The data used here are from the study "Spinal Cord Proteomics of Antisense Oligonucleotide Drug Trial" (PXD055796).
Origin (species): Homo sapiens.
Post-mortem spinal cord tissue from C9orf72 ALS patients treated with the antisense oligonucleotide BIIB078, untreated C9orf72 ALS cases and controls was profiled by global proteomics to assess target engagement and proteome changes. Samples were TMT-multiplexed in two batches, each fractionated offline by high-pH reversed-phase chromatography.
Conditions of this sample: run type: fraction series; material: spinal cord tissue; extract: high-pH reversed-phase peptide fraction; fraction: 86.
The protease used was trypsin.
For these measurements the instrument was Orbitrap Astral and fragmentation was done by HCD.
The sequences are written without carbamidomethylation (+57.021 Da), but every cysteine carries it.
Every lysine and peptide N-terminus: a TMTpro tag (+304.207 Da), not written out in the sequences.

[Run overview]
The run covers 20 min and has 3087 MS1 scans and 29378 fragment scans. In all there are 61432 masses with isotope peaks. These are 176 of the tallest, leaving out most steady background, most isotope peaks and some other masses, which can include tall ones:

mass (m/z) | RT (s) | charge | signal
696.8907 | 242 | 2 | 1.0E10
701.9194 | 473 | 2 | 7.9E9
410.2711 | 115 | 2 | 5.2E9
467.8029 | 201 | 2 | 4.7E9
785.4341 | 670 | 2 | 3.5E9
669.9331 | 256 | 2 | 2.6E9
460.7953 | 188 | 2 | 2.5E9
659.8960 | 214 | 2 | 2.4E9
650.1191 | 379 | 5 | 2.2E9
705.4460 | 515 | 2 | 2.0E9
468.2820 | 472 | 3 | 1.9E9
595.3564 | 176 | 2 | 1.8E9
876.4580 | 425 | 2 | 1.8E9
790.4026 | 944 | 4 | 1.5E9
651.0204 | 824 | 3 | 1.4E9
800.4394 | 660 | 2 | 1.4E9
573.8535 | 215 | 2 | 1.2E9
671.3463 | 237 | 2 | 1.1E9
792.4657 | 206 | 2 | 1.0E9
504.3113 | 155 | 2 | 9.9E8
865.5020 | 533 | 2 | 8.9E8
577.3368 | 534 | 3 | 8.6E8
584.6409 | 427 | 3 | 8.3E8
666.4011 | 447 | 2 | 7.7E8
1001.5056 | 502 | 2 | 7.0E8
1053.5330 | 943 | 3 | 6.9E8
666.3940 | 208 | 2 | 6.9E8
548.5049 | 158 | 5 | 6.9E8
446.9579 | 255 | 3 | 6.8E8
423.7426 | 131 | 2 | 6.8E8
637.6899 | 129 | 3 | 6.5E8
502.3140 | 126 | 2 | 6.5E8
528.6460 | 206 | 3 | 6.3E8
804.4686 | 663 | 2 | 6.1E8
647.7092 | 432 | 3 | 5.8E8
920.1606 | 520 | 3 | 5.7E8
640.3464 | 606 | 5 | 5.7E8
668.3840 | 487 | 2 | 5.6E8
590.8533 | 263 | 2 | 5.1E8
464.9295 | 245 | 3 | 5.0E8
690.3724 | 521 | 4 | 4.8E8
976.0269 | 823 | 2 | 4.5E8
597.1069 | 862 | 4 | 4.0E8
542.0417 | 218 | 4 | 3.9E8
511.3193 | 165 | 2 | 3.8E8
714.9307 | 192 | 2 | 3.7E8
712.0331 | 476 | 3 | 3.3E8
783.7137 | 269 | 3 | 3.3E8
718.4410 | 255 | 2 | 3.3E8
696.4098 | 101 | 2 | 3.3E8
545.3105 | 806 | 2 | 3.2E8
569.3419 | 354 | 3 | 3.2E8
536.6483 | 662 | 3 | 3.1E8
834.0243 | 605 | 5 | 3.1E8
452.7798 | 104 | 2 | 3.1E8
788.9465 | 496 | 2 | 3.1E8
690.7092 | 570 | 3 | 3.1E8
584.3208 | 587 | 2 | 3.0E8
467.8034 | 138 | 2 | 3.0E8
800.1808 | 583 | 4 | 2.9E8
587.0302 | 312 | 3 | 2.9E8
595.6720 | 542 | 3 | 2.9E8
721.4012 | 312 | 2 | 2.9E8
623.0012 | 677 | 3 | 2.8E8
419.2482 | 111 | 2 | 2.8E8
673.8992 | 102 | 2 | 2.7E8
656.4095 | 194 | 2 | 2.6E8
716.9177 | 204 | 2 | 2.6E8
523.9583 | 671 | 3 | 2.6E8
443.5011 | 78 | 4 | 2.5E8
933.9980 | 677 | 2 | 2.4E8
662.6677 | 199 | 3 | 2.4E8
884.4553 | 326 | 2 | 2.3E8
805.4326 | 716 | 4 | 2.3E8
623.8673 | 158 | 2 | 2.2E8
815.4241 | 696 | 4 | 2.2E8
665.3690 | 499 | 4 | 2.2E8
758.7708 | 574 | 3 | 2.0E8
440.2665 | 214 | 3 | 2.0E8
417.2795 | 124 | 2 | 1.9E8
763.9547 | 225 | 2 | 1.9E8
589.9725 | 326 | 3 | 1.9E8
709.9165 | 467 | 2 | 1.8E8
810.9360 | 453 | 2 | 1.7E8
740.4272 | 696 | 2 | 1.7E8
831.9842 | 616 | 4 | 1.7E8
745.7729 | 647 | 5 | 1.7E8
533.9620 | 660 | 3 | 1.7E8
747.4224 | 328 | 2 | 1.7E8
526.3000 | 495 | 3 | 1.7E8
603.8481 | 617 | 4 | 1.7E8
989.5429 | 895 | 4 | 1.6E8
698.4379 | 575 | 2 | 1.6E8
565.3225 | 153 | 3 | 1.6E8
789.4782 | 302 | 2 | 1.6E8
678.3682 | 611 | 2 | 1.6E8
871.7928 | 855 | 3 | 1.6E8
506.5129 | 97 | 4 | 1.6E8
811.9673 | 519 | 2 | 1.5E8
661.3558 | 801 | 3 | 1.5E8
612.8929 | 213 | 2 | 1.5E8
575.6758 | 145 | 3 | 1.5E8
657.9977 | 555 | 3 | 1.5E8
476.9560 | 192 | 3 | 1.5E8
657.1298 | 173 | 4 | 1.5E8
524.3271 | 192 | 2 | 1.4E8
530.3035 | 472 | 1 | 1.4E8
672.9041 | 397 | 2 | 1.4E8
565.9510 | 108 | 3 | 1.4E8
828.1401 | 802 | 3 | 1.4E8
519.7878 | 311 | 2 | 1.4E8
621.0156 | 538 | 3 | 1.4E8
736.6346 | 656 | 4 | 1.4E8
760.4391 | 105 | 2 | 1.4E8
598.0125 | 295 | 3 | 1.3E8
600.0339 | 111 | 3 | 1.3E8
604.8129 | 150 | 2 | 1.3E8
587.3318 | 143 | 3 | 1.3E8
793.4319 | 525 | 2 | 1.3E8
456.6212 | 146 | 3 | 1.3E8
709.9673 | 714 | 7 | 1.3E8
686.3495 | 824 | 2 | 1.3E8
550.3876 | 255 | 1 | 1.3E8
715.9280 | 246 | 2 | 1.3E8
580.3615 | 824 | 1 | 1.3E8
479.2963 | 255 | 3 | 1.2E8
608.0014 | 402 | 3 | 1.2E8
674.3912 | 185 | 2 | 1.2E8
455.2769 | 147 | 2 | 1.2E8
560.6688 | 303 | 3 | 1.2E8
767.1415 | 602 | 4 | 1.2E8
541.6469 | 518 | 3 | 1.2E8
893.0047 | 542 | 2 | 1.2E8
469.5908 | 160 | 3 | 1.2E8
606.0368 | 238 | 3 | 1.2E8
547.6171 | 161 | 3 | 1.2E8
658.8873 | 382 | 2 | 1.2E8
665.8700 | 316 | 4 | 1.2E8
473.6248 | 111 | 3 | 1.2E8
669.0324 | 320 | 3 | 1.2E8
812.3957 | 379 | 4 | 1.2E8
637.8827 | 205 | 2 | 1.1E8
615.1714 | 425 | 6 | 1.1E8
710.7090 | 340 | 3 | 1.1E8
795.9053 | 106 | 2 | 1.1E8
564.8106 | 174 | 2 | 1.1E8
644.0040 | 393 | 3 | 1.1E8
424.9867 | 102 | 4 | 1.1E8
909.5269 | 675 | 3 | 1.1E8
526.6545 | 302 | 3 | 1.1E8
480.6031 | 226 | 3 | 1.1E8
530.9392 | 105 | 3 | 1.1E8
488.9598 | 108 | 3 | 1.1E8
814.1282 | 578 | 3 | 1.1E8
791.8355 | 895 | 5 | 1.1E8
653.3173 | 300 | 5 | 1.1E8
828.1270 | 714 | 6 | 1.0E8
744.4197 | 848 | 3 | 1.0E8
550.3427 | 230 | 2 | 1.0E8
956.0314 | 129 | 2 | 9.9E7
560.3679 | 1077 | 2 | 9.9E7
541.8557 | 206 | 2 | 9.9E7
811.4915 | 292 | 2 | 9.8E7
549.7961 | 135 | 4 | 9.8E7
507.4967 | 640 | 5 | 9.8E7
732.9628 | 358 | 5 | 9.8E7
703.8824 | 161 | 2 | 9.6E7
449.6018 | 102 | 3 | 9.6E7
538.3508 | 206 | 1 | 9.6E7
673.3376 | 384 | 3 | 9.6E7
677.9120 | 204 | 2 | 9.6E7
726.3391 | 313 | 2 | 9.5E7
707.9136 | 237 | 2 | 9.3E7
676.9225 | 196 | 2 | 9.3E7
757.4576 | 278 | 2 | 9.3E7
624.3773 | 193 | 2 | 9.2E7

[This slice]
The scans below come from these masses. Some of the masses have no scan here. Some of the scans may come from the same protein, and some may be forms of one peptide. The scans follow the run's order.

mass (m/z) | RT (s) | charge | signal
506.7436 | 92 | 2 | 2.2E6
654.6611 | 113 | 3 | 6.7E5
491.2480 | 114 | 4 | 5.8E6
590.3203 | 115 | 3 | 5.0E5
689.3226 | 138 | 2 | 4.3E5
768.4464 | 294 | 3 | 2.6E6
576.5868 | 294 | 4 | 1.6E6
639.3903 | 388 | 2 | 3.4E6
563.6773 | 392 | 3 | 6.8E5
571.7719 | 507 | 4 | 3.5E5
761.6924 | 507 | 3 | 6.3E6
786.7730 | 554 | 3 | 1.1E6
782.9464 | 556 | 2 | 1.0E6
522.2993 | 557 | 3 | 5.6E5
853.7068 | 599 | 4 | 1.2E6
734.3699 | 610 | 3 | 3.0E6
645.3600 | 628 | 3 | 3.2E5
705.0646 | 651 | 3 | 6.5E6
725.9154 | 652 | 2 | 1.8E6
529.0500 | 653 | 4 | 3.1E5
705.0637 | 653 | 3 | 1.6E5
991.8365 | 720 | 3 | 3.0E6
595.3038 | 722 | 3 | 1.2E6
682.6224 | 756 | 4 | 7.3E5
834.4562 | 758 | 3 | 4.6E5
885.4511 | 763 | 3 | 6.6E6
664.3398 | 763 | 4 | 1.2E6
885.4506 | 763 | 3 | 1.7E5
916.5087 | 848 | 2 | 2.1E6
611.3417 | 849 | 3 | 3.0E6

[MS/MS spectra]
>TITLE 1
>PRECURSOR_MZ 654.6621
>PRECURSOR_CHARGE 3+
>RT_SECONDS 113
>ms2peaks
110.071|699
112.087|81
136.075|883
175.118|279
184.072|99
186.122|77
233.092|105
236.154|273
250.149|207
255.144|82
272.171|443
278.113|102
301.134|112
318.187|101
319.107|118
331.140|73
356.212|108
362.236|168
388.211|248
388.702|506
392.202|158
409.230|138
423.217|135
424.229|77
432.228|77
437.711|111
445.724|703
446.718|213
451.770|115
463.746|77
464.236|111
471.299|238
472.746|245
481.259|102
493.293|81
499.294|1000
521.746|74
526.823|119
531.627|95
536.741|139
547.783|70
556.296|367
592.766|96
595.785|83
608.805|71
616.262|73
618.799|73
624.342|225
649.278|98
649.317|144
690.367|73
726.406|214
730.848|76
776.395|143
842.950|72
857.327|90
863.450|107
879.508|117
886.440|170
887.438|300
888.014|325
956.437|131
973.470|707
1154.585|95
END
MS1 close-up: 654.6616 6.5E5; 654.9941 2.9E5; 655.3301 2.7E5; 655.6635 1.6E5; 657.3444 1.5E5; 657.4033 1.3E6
Top candidate: GHYNNVSCAVFHPR
Estimated probability: 99%
Fragment matches:
175.118 → y1
272.171 → y2
409.230 → y3
556.296 → y4
726.406 → y6
886.440 → y7
973.470 → y8
362.236 → b1
499.294 → b2
250.149 → b2²⁺
776.395 → b4
388.702 → b4²⁺
445.724 → b5²⁺
618.799 → b8²⁺
255.144 → y2-NH3
392.202 → y3-NH3
956.437 → y8-NH3
471.299 → a2
278.113 → internal-YN
319.107 → internal-SCA
331.140 → internal-CAV
110.071 → imm. H
112.087 → imm. R-NH3
136.075 → imm. Y

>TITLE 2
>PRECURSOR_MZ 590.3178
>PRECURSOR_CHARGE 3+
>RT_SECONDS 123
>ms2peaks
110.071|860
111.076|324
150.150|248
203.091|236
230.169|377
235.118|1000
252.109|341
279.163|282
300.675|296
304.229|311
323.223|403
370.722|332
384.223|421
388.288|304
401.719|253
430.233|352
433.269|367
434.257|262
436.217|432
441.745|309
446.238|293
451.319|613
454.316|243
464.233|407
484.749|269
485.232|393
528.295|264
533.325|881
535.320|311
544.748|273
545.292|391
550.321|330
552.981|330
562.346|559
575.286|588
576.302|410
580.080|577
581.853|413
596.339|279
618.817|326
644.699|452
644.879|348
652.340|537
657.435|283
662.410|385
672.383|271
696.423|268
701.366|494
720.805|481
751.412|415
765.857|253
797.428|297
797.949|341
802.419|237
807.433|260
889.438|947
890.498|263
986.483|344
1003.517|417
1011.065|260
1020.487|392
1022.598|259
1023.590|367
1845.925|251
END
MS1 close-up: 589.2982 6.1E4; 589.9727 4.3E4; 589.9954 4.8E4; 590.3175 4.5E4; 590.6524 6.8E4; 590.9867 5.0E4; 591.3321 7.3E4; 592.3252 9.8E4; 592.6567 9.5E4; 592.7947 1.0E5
Top candidate: LDPHNHVLYSNR
Estimated probability: 45%
Alternative assignments: another sequence or form [55%]
Fragment matches:
652.340 → y5
751.412 → y6
618.817 → y10²⁺
533.325 → b2
384.223 → b4²⁺
110.071 → imm. H

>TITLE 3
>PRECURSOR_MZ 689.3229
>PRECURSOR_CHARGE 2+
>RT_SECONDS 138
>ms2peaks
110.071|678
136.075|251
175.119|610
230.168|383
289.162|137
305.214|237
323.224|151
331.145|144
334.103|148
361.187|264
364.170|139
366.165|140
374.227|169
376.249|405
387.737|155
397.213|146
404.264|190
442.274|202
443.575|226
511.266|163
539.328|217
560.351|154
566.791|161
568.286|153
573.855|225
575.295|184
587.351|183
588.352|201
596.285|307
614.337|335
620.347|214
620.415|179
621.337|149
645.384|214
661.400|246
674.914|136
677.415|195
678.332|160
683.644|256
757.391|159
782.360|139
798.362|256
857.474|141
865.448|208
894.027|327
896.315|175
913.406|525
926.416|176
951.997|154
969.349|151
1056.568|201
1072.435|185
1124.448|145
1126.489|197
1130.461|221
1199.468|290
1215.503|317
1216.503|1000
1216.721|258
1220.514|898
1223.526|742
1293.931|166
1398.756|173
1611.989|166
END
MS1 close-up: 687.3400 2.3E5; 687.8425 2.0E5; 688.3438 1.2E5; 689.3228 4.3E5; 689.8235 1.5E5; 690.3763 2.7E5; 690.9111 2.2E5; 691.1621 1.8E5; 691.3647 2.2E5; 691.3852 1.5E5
Top candidate: CMMAQYNR
Estimated probability: 99%
Fragment matches:
175.119 → y1
289.162 → y2
782.360 → y6
913.406 → y7
596.285 → b2
798.362 → b4
926.416 → b5
568.286 → a2
136.075 → imm. Y
305.214 → cleaved tag

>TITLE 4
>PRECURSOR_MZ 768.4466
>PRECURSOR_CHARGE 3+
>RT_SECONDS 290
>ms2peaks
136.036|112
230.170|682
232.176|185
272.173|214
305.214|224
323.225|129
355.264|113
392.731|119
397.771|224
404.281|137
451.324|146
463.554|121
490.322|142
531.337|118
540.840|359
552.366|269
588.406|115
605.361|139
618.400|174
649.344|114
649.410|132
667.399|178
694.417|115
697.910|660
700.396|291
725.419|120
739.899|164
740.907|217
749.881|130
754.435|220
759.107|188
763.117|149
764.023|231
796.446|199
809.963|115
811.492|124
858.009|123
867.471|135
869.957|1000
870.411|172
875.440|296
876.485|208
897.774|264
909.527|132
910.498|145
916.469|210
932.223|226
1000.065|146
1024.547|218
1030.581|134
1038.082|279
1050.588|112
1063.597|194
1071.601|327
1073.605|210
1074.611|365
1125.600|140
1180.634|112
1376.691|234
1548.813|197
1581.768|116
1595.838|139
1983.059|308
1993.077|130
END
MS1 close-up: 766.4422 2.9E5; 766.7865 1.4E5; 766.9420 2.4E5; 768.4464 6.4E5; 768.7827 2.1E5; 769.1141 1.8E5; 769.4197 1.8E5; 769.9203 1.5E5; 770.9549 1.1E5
Top candidate: KGPSTVTDLEDTK
Estimated probability: 99%
Fragment matches:
451.324 → y1
552.366 → y2
667.399 → y3
796.446 → y4
909.527 → y5
1024.547 → y6
1125.600 → y7
397.771 → b2²⁺
697.910 → b8²⁺
876.485 → b11²⁺
1548.813 → y12-H2O
531.337 → b5-H2O²⁺
809.963 → b10-H2O²⁺
867.471 → b11-H2O²⁺
305.214 → cleaved tag

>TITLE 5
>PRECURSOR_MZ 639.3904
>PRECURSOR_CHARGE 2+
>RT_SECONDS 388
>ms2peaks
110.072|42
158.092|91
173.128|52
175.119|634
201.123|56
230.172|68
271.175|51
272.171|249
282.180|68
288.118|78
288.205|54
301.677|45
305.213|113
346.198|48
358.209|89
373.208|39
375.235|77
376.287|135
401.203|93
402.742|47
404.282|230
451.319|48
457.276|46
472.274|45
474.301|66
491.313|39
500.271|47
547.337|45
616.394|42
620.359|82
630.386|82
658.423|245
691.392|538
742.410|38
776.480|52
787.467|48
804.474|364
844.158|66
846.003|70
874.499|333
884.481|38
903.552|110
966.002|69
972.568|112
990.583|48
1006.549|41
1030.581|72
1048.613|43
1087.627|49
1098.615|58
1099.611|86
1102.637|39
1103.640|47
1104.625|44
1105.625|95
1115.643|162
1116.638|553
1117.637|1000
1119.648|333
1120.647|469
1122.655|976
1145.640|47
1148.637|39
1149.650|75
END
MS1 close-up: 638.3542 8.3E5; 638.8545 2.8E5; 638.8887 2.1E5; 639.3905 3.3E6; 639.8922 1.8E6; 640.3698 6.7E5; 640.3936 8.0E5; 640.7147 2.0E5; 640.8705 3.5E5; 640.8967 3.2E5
Top candidate: VSEAIVSIR
Estimated probability: 99%
Fragment matches:
175.119 → y1
288.205 → y2
375.235 → y3
474.301 → y4
658.423 → y6
787.467 → y7
874.499 → y8
404.282 → b1
491.313 → b2
620.359 → b3
691.392 → b4
804.474 → b5
903.552 → b6
990.583 → b7
158.092 → y1-NH3
271.175 → y2-NH3
358.209 → y3-NH3
457.276 → y4-NH3
972.568 → b7-H2O
376.287 → a1
776.480 → a5
630.386 → parent-H2O²⁺
288.118 → internal-SEA
401.203 → internal-SEAI
305.213 → cleaved tag

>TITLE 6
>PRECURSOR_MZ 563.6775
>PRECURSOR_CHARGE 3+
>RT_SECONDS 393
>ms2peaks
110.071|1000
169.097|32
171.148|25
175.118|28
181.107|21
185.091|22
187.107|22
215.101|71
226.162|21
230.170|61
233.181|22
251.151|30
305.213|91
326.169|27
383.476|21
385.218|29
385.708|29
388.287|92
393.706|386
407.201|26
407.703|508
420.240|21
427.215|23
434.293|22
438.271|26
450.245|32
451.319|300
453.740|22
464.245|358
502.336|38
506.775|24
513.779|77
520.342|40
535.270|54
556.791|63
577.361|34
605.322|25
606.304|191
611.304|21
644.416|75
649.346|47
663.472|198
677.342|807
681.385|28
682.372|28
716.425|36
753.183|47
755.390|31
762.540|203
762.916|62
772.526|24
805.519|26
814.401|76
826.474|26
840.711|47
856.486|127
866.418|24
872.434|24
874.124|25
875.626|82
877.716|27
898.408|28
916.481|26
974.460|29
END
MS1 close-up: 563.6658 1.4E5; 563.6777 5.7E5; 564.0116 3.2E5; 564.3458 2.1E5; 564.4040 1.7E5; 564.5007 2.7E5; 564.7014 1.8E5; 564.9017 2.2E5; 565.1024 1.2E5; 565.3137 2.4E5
Top candidate: DDAAHLVVLK
Estimated probability: 99%
Fragment matches:
451.319 → y1
226.162 → y1²⁺
663.472 → y3
762.540 → y4
875.626 → y5
420.240 → b1
535.270 → b2
606.304 → b3
677.342 → b4
814.401 → b5
407.703 → b5²⁺
464.245 → b6²⁺
513.779 → b7²⁺
434.293 → y1-NH3
649.346 → a4
251.151 → internal-HL
110.071 → imm. H
305.213 → cleaved tag

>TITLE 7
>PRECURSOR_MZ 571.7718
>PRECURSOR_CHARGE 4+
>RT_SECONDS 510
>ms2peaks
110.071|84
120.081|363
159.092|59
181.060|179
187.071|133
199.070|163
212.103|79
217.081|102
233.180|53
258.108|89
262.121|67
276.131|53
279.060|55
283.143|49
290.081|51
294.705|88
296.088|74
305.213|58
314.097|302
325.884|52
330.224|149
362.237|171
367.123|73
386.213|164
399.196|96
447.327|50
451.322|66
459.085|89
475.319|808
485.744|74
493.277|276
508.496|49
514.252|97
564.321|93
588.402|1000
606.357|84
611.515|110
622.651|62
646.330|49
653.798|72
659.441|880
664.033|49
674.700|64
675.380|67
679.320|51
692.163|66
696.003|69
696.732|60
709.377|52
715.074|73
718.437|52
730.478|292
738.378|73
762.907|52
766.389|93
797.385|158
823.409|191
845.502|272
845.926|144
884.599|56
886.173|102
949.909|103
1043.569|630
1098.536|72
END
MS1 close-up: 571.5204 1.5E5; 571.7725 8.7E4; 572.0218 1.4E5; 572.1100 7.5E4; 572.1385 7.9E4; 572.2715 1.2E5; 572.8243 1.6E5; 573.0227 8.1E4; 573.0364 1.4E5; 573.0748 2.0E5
Top candidate: GMLCGFGAVCEPNAEGPGR selected as M+1
Estimated probability: 90%
Fragment matches:
386.213 → y4
797.385 → y8
399.196 → y8²⁺
362.237 → b1
493.277 → b2
606.357 → b3
766.389 → b4
823.409 → b5
1098.536 → b8
120.081 → imm. F
305.213 → cleaved tag

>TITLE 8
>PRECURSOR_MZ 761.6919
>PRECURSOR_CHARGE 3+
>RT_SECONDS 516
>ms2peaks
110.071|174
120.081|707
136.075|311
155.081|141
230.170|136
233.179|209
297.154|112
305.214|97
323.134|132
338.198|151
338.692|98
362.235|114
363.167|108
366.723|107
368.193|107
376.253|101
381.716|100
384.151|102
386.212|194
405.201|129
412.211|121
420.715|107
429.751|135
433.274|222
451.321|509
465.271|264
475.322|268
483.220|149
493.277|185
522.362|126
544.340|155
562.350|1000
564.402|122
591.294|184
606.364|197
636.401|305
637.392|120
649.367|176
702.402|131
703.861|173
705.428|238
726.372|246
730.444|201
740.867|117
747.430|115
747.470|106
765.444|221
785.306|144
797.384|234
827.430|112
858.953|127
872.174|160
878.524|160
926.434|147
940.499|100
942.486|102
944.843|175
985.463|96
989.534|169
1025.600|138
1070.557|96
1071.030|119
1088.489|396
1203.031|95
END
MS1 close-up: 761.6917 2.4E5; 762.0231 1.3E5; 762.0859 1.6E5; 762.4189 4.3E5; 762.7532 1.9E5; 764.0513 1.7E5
Top candidate: GMLCGFGAVCEPNAEGPGR
Estimated probability: 90%
Fragment matches:
386.212 → y4
797.384 → y8
926.434 → y9
362.235 → b1
493.277 → b2
606.364 → b3
120.081 → imm. F
305.214 → cleaved tag

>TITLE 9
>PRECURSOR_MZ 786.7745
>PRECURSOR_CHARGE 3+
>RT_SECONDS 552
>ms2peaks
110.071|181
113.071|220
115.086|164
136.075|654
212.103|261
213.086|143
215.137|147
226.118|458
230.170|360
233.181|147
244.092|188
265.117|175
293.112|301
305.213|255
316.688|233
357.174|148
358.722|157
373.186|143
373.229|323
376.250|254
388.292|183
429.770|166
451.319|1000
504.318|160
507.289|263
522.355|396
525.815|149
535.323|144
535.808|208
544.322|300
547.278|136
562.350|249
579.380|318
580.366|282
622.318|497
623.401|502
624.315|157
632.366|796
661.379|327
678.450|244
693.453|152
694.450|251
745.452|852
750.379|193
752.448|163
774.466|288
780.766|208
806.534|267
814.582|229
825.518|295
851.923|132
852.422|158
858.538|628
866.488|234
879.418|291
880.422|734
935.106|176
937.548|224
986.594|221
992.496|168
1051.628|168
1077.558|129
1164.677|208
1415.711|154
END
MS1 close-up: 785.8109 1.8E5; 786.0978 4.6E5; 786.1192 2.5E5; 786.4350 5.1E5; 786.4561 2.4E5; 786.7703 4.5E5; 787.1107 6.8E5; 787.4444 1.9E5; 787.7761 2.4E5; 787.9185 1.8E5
Top candidate: AQQLIQTYELNETAK
Estimated probability: 99%
Fragment matches:
451.319 → y1
522.355 → y2
623.401 → y3
752.448 → y4
866.488 → y5
376.250 → b1
632.366 → b3
745.452 → b4
858.538 → b5
986.594 → b6
780.766 → parent-H2O³⁺
357.174 → internal-ELN
136.075 → imm. Y
305.213 → cleaved tag

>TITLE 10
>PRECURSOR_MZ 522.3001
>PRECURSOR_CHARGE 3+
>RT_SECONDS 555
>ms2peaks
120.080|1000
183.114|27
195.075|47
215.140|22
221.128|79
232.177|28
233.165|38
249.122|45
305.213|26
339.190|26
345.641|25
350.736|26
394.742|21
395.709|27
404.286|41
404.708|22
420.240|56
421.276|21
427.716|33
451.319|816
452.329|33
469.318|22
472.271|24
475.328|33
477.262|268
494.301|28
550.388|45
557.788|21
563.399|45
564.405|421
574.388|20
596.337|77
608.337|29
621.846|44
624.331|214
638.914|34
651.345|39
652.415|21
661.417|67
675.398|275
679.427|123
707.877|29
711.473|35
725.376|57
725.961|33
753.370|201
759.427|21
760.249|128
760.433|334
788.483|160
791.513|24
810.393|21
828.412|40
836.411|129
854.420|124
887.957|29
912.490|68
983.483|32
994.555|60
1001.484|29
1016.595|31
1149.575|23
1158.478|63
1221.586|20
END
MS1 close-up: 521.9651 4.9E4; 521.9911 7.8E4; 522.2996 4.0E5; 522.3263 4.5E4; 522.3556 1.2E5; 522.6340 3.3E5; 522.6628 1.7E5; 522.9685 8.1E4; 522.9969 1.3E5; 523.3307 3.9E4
Top candidate: GDFETFIK
Estimated probability: 98%
Fragment matches:
451.319 → y1
564.405 → y2
711.473 → y3
477.262 → b2
624.331 → b3
753.370 → b4
854.420 → b5
1001.484 → b6
836.411 → b5-H2O
983.483 → b6-H2O
596.337 → a3
725.376 → a4
221.128 → internal-TF-CO
249.122 → internal-TF
120.080 → imm. F
305.213 → cleaved tag

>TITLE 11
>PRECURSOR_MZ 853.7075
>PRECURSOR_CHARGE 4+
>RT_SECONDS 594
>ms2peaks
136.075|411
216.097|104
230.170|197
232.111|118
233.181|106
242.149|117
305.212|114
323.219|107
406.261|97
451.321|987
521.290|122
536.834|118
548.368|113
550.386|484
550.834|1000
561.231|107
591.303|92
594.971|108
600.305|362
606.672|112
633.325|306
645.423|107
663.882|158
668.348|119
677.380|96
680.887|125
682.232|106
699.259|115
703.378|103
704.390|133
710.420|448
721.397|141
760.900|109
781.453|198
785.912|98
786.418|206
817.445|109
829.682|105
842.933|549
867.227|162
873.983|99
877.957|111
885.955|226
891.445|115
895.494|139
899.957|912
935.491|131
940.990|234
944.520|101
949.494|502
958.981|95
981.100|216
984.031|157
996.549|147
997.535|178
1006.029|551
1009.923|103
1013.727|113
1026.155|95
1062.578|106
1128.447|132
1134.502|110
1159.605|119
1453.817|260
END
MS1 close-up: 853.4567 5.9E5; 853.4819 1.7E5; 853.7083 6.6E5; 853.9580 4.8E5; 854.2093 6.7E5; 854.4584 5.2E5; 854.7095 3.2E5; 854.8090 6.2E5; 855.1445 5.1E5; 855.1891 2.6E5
Top candidate: TDFKPEDENNVLIQYTNACVK selected as M+1
Estimated probability: 99%
Fragment matches:
451.321 → y1
550.386 → y2
710.420 → y3
781.453 → y4
895.494 → y5
996.549 → y6
1159.605 → y7
406.261 → b1
521.290 → b2
668.348 → b3
550.834 → b4²⁺
663.882 → b6²⁺
721.397 → b7²⁺
785.912 → b8²⁺
842.933 → b9²⁺
899.957 → b10²⁺
949.494 → b11²⁺
1006.029 → b12²⁺
1062.578 → b13²⁺
891.445 → b10-NH3²⁺
940.990 → b11-NH3²⁺
997.535 → b12-NH3²⁺
216.097 → internal-TN
242.149 → internal-IQ
699.259 → internal-PEDENN
136.075 → imm. Y
305.212 → cleaved tag
786.418 → b8²⁺ isotope

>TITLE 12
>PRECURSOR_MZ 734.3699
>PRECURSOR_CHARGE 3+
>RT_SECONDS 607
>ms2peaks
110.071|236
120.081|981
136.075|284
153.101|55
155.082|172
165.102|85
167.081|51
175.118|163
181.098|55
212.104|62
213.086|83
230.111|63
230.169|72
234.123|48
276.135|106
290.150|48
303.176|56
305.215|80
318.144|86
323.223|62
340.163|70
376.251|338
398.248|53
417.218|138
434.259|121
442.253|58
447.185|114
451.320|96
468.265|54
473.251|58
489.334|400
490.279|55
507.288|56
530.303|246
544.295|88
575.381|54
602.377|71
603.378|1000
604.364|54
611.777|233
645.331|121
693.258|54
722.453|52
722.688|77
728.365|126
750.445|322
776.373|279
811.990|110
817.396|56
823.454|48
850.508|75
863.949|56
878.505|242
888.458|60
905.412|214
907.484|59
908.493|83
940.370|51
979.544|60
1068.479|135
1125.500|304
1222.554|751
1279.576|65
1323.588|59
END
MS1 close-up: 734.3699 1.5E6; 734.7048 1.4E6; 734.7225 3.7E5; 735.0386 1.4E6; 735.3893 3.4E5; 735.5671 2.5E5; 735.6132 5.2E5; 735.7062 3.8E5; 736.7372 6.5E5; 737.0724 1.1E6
Top candidate: ALNFQTPGYEMDLNAGR
Estimated probability: 99%
Fragment matches:
175.118 → y1
303.176 → y3
417.218 → y4
530.303 → y5
645.331 → y6
776.373 → y7
905.412 → y8
1068.479 → y9
1125.500 → y10
1222.554 → y11
611.777 → y11²⁺
1323.588 → y12
376.251 → b1
489.334 → b2
603.378 → b3
750.445 → b4
878.505 → b5
979.544 → b6
575.381 → a3
722.453 → a4
850.508 → a5
728.365 → parent-H2O³⁺
155.082 → internal-PG
212.104 → internal-QT-H2O
230.111 → internal-QT
276.135 → internal-FQ
318.144 → internal-PGY
447.185 → internal-PGYE
693.258 → internal-PGYEMD
120.081 → imm. F
136.075 → imm. Y
305.215 → cleaved tag

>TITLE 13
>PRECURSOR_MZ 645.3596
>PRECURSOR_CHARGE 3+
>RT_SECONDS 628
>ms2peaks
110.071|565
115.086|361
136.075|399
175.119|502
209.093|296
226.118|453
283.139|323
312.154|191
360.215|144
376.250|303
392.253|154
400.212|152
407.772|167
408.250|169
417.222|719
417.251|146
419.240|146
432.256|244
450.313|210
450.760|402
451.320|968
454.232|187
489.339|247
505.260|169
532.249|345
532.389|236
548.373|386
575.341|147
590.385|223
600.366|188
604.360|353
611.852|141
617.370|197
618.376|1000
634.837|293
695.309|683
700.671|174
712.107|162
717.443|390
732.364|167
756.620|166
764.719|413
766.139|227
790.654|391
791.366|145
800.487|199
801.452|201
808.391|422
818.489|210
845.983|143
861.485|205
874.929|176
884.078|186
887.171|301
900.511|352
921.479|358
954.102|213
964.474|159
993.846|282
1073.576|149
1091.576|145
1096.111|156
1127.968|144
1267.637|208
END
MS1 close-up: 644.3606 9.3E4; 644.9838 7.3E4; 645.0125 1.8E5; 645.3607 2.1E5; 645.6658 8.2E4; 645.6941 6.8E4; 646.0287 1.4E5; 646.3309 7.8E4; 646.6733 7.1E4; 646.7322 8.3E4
Top candidate: ALEPQGLLLYN(deam)GNAR
Estimated probability: 99%
Fragment matches:
175.119 → y1
417.222 → y4
532.249 → y5
695.309 → y6
808.391 → y7
921.479 → y8
1091.576 → y10
376.250 → b1
489.339 → b2
618.376 → b3
900.511 → b6
791.366 → y7-NH3
600.366 → b3-H2O
590.385 → a3
283.139 → internal-PQG
136.075 → imm. Y

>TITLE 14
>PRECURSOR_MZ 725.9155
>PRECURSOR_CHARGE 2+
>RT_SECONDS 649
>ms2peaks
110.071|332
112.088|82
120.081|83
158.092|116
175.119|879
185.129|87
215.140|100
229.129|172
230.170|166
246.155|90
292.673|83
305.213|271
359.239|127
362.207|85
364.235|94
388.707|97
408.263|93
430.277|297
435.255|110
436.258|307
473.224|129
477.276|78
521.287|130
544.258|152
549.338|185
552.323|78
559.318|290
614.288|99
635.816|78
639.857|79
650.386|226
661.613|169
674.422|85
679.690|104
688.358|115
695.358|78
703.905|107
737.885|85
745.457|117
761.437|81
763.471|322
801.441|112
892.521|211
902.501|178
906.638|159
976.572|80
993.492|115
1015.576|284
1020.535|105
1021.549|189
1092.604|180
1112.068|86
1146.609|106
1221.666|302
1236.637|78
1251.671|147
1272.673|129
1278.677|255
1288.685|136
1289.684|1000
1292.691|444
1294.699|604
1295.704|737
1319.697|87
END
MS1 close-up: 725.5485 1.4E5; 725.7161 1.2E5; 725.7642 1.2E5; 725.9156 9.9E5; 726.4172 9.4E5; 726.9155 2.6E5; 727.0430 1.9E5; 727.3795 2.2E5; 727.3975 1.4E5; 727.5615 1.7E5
Top candidate: MITIEEALAR
Estimated probability: 99%
Fragment matches:
175.119 → y1
246.155 → y2
359.239 → y3
430.277 → y4
559.318 → y5
688.358 → y6
801.441 → y7
902.501 → y8
1015.576 → y9
436.258 → b1
549.338 → b2
650.386 → b3
763.471 → b4
892.521 → b5
1021.549 → b6
1092.604 → b7
158.092 → y1-NH3
229.129 → y2-NH3
745.457 → b4-H2O
408.263 → a1
473.224 → internal-TIEE
112.088 → imm. R-NH3
305.213 → cleaved tag

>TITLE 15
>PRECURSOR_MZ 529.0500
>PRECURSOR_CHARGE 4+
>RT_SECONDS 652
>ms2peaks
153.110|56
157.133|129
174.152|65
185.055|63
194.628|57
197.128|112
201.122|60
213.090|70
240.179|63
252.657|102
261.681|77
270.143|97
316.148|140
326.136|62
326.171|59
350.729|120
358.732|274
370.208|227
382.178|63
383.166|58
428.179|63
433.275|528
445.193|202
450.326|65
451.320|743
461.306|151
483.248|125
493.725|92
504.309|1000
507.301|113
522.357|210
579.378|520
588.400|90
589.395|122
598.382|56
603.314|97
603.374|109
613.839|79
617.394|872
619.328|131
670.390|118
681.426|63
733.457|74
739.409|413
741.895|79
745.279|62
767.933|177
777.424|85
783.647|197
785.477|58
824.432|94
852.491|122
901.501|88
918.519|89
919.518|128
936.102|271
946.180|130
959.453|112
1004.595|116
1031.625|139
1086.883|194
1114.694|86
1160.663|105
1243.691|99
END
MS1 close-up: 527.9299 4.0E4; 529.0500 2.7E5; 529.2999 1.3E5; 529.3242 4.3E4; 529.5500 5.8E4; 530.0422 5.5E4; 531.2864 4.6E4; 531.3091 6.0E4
Top candidate: QALVSDLETICGAK
Estimated probability: 99%
Fragment matches:
451.320 → y1
522.357 → y2
261.681 → y2²⁺
579.378 → y3
739.409 → y4
370.208 → y4²⁺
852.491 → y5
433.275 → b1
504.309 → b2
617.394 → b3
918.519 → b6
1160.663 → b8
785.477 → b5-H2O
901.501 → b6-NH3
1243.691 → b9-H2O
589.395 → a3
316.148 → internal-SDL
445.193 → internal-SDLE

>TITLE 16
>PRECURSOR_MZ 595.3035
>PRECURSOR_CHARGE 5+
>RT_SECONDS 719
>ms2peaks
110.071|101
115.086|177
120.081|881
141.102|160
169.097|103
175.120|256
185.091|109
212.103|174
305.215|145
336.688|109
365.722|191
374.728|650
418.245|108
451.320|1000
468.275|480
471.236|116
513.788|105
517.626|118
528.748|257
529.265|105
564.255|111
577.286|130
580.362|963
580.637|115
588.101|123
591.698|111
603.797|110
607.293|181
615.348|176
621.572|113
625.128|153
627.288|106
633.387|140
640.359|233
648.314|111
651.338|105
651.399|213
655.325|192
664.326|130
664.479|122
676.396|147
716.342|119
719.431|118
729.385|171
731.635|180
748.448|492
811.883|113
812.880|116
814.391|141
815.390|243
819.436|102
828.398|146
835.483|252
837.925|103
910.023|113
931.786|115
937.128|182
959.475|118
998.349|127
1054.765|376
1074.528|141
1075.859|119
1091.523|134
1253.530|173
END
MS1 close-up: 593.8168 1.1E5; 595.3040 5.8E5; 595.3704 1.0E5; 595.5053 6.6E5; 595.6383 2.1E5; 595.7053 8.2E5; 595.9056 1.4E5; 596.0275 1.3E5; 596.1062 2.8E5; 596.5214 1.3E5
Top candidate: YFGGTEDRLSCFAQ(deam)TVSPAEK
Estimated probability: 85%
Alternative assignments: another sequence or form [15%]
Fragment matches:
451.320 → y1
580.362 → y2
651.399 → y3
748.448 → y4
374.728 → y4²⁺
835.483 → y5
418.245 → y5²⁺
468.275 → b1
615.348 → b2
729.385 → b4
959.475 → b6
633.387 → y3-H2O
365.722 → y4-H2O²⁺
607.293 → b8-NH3²⁺
591.698 → parent-H2O⁵⁺
141.102 → internal-PA-CO
169.097 → internal-PA
185.091 → internal-SP
120.081 → imm. F
305.215 → cleaved tag

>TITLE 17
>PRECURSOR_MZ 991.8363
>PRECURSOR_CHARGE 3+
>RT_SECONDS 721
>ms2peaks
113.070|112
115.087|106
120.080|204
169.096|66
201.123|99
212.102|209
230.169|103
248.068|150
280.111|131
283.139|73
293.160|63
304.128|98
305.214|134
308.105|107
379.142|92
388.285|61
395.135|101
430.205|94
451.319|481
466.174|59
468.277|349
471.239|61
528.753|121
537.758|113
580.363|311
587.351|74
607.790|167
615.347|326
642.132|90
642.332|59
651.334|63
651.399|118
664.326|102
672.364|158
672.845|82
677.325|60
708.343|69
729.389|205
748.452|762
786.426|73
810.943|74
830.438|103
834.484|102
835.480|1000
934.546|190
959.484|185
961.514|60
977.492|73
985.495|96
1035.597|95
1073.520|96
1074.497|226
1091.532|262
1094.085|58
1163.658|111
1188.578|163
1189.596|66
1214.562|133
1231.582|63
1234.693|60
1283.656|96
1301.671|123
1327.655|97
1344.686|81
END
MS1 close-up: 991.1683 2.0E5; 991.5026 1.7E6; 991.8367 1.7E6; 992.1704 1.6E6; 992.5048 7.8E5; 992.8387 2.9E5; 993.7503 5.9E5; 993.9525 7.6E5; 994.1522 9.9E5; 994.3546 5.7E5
Top candidate: YFGGTEDRLSCFAQTVSPAEK selected as M+2
Estimated probability: 70%
Alternative assignments: YFGGTEDRLSCFAQ(deam)TVSPAEK selected as M+1 [15%]
The extra dalton could be deamidation or an isotope peak.
Fragment matches (best match):
451.319 → y1
580.363 → y2
651.399 → y3
748.452 → y4
835.480 → y5
934.546 → y6
1035.597 → y7
1163.658 → y8
1234.693 → y9
468.277 → b1
615.347 → b2
672.364 → b3
729.389 → b4
830.438 → b5
959.484 → b6
1074.497 → b7
587.351 → a2
985.495 → parent-NH3³⁺
169.096 → internal-PA
201.123 → internal-LS
248.068 → internal-SC
280.111 → internal-CF-CO
308.105 → internal-CF
379.142 → internal-CFA
395.135 → internal-SCF
466.174 → internal-SCFA
120.080 → imm. F
305.214 → cleaved tag

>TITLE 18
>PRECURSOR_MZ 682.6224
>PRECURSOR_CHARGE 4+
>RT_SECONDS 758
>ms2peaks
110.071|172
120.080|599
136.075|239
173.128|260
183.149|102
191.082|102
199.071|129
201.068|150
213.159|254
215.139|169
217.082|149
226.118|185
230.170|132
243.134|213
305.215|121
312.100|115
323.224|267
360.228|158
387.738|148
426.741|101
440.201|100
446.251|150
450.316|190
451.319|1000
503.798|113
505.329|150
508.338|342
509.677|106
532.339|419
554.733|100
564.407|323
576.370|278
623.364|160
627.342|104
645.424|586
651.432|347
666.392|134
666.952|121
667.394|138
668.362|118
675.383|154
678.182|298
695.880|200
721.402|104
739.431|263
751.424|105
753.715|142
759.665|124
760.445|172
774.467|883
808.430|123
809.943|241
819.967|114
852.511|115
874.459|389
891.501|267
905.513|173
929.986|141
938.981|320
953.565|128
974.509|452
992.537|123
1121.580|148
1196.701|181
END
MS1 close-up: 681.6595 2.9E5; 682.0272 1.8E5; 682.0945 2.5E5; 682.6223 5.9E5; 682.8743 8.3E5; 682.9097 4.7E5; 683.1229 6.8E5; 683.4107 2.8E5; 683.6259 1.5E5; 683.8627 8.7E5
Top candidate: SLAYLTAATHGLDEEAESLK
Estimated probability: 99%
Fragment matches:
451.319 → y1
564.407 → y2
651.432 → y3
505.329 → b2
576.370 → b3
739.431 → b4
852.511 → b5
953.565 → b6
1196.701 → b9
695.880 → b11²⁺
809.943 → b13²⁺
874.459 → b14²⁺
938.981 → b15²⁺
974.509 → b16²⁺
929.986 → b15-H2O²⁺
110.071 → imm. H
136.075 → imm. Y
305.215 → cleaved tag

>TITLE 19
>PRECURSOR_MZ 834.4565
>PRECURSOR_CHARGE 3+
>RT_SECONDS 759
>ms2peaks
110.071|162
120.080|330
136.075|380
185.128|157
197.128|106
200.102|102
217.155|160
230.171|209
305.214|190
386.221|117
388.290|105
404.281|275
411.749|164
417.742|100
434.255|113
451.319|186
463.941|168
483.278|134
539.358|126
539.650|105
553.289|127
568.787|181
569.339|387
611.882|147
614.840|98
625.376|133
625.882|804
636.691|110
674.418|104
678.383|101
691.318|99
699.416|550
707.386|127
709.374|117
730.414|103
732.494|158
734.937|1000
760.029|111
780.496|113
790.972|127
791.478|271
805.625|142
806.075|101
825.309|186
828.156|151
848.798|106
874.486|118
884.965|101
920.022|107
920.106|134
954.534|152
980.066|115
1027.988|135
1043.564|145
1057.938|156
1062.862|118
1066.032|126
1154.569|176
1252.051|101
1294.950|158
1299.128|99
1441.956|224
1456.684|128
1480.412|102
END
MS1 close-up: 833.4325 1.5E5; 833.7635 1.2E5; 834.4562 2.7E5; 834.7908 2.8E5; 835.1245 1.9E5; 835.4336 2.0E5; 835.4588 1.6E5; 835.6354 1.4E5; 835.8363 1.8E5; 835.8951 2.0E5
Top candidate: VGKDELFALEQSCAQVV
Estimated probability: 99%
Fragment matches:
217.155 → y2
404.281 → b1
569.339 → b5²⁺
625.882 → b6²⁺
699.416 → b7²⁺
734.937 → b8²⁺
791.478 → b9²⁺
920.022 → b11²⁺
1043.564 → b13²⁺
954.534 → b12-H2O²⁺
120.080 → imm. F
305.214 → cleaved tag

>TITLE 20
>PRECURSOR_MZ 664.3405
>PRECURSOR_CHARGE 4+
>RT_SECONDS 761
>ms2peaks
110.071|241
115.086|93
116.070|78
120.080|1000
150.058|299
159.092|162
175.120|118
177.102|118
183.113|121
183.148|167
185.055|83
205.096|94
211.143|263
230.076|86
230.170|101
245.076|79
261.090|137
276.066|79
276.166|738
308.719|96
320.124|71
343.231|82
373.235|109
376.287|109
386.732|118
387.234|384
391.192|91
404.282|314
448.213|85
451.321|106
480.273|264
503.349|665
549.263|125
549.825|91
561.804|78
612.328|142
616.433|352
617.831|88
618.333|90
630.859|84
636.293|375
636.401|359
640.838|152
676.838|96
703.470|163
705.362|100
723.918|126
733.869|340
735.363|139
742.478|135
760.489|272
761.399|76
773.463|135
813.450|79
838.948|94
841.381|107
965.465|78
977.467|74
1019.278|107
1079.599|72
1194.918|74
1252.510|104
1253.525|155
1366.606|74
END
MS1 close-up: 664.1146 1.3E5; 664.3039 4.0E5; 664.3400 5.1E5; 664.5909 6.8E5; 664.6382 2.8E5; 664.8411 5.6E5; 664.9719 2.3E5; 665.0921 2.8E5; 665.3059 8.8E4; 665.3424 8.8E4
Top candidate: VVISGFGDPLICDNQVSTGDTR
Estimated probability: 99%
Fragment matches:
175.120 → y1
276.166 → y2
391.192 → y3
448.213 → y4
549.263 → y5
636.293 → y6
735.363 → y7
977.467 → y9
1252.510 → y11
404.282 → b1
503.349 → b2
616.433 → b3
703.470 → b4
760.489 → b5
1079.599 → b8
742.478 → b5-H2O
376.287 → a1
177.102 → internal-GF-CO
183.148 → internal-PL-CO
205.096 → internal-GF
211.143 → internal-PL
230.076 → internal-DN
276.066 → internal-CD
320.124 → internal-FGD
120.080 → imm. F

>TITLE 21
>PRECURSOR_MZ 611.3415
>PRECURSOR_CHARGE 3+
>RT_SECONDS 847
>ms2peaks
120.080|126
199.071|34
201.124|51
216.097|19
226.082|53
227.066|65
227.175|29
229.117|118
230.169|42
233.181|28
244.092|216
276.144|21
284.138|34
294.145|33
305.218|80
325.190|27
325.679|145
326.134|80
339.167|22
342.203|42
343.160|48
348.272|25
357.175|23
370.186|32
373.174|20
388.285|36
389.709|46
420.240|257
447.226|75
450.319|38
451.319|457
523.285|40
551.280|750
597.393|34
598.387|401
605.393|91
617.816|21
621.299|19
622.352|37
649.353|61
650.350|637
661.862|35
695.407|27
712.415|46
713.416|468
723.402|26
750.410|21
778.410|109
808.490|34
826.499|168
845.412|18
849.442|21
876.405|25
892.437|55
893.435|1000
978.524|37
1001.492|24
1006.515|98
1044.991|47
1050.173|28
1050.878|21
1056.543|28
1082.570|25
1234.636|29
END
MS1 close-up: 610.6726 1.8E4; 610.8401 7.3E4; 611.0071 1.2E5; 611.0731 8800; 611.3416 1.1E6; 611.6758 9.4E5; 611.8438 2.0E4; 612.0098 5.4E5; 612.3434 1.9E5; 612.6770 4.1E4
Top candidate: DMVQDLLDFK
Estimated probability: 99%
Fragment matches:
451.319 → y1
598.387 → y2
713.416 → y3
826.499 → y4
420.240 → b1
551.280 → b2
650.350 → b3
778.410 → b4
893.435 → b5
1006.515 → b6
1234.636 → b8
695.407 → y3-H2O
808.490 → y4-H2O
876.405 → b5-NH3
523.285 → a2
622.352 → a3
750.410 → a4
978.524 → a6
201.124 → internal-DL-CO
216.097 → internal-QD-CO
227.175 → internal-LL
229.117 → internal-DL
244.092 → internal-QD
342.203 → internal-DLL
343.160 → internal-VQD
357.175 → internal-QDL
120.080 → imm. F

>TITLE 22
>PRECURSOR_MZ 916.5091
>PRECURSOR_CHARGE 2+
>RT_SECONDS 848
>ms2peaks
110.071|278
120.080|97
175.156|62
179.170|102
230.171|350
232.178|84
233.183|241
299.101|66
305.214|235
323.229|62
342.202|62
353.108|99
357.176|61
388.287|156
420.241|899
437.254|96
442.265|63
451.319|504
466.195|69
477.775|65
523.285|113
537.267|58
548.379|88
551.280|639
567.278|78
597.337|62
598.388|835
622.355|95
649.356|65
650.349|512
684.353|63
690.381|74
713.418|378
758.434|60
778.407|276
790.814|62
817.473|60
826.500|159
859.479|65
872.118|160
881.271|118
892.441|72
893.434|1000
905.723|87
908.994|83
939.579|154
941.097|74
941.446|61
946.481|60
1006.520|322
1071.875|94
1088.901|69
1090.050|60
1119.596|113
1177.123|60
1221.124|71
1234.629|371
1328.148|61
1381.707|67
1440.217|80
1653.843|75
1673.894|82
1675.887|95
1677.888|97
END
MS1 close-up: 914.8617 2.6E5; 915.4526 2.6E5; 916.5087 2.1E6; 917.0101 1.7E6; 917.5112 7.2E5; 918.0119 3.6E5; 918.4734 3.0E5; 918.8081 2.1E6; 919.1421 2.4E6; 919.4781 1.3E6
The same neutral mass as scan 21, in a different charge state and at about the same time. Shared peaks include that scan's b4, b5, b6, b8, y1, y2, y3 and y4.
Top candidate: DMVQDLLDFK
Estimated probability: 99%
Fragment matches:
451.319 → y1
598.388 → y2
713.418 → y3
826.500 → y4
939.579 → y5
420.241 → b1
551.280 → b2
650.349 → b3
778.407 → b4
893.434 → b5
1006.520 → b6
1119.596 → b7
1234.629 → b8
1381.707 → b9
523.285 → a2
622.355 → a3
342.202 → internal-DLL
357.176 → internal-QDL
120.080 → imm. F
305.214 → cleaved tag

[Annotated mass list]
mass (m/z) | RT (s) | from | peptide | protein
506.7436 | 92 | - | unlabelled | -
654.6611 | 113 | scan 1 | GHYNNVSCAVFHPR | COPA
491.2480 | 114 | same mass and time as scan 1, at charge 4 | GHYNNVSCAVFHPR | COPA
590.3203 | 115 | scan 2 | LDPHNHVLYSNR (only a guess) | STIP1, if the peptide is right
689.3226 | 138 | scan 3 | CMMAQYNR | STIP1
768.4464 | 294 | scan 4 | KGPSTVTDLEDTK | AP2A2
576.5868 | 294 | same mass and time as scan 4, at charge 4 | KGPSTVTDLEDTK | AP2A2
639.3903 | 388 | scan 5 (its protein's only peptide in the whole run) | VSEAIVSIR | ABCC4 (rests on one peptide)
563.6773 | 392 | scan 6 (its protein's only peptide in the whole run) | DDAAHLVVLK | CCM2 (rests on one peptide)
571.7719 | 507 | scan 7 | GMLCGFGAVCEPNAEGPGR selected as M+1 | AGRN
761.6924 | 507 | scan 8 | GMLCGFGAVCEPNAEGPGR | AGRN
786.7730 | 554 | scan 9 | AQQLIQTYELNETAK | PLCD3
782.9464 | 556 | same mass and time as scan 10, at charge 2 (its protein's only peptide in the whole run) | GDFETFIK | ABCF3 (rests on one peptide)
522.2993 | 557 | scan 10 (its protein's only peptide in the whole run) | GDFETFIK | ABCF3 (rests on one peptide)
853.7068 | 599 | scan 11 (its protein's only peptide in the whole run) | TDFKPEDENNVLIQYTNACVK selected as M+1 | EXOC5 (rests on one peptide)
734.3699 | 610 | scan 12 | ALNFQTPGYEMDLNAGR | PLCD3
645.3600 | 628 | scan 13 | ALEPQGLLLYN(deam)GNAR | AGRN
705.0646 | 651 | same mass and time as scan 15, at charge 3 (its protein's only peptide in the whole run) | QALVSDLETICGAK | TRIM3 (rests on one peptide)
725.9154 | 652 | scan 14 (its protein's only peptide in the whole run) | MITIEEALAR | SASH1 (rests on one peptide)
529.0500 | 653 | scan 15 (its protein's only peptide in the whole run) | QALVSDLETICGAK | TRIM3 (rests on one peptide)
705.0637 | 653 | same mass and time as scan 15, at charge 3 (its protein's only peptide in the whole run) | QALVSDLETICGAK | TRIM3 (rests on one peptide)
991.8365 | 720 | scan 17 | YFGGTEDRLSCFAQTVSPAEK selected as M+2 (uncertain) | FSCN1
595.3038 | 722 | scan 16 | YFGGTEDRLSCFAQ(deam)TVSPAEK | FSCN1
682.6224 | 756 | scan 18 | SLAYLTAATHGLDEEAESLK | COPA
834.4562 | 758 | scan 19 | VGKDELFALEQSCAQVV | FSCN1
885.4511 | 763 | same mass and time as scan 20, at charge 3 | VVISGFGDPLICDNQVSTGDTR | AGRN
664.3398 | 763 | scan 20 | VVISGFGDPLICDNQVSTGDTR | AGRN
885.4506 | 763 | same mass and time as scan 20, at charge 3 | VVISGFGDPLICDNQVSTGDTR | AGRN
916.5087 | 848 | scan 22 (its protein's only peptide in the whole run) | DMVQDLLDFK | CUL4A (rests on one peptide)
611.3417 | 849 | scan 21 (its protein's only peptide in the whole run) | DMVQDLLDFK | CUL4A (rests on one peptide)

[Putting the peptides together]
- Scans 1 and 18: 2 peptides of Coatomer subunit alpha (COPA, P53621). These scans cover residues 247-260 and 756-775 of its 1224 residues.
- Scans 7, 8, 13 and 20: 3 peptides of Agrin (AGRN, O00468). These scans cover residues 92-113, 174-192 and 1402-1416 of its 2068 residues.
- Scans 9 and 12: 2 peptides of 1-phosphatidylinositol 4,5-bisphosphate phosphodiesterase delta-3 (PLCD3, Q8N3E9). These scans cover residues 292-306 and 611-627 of its 789 residues.
- Scans 16, 17 and 19: 2 peptides of Fascin (FSCN1, Q16658). These scans cover residues 111-131 and 248-264 of its 493 residues.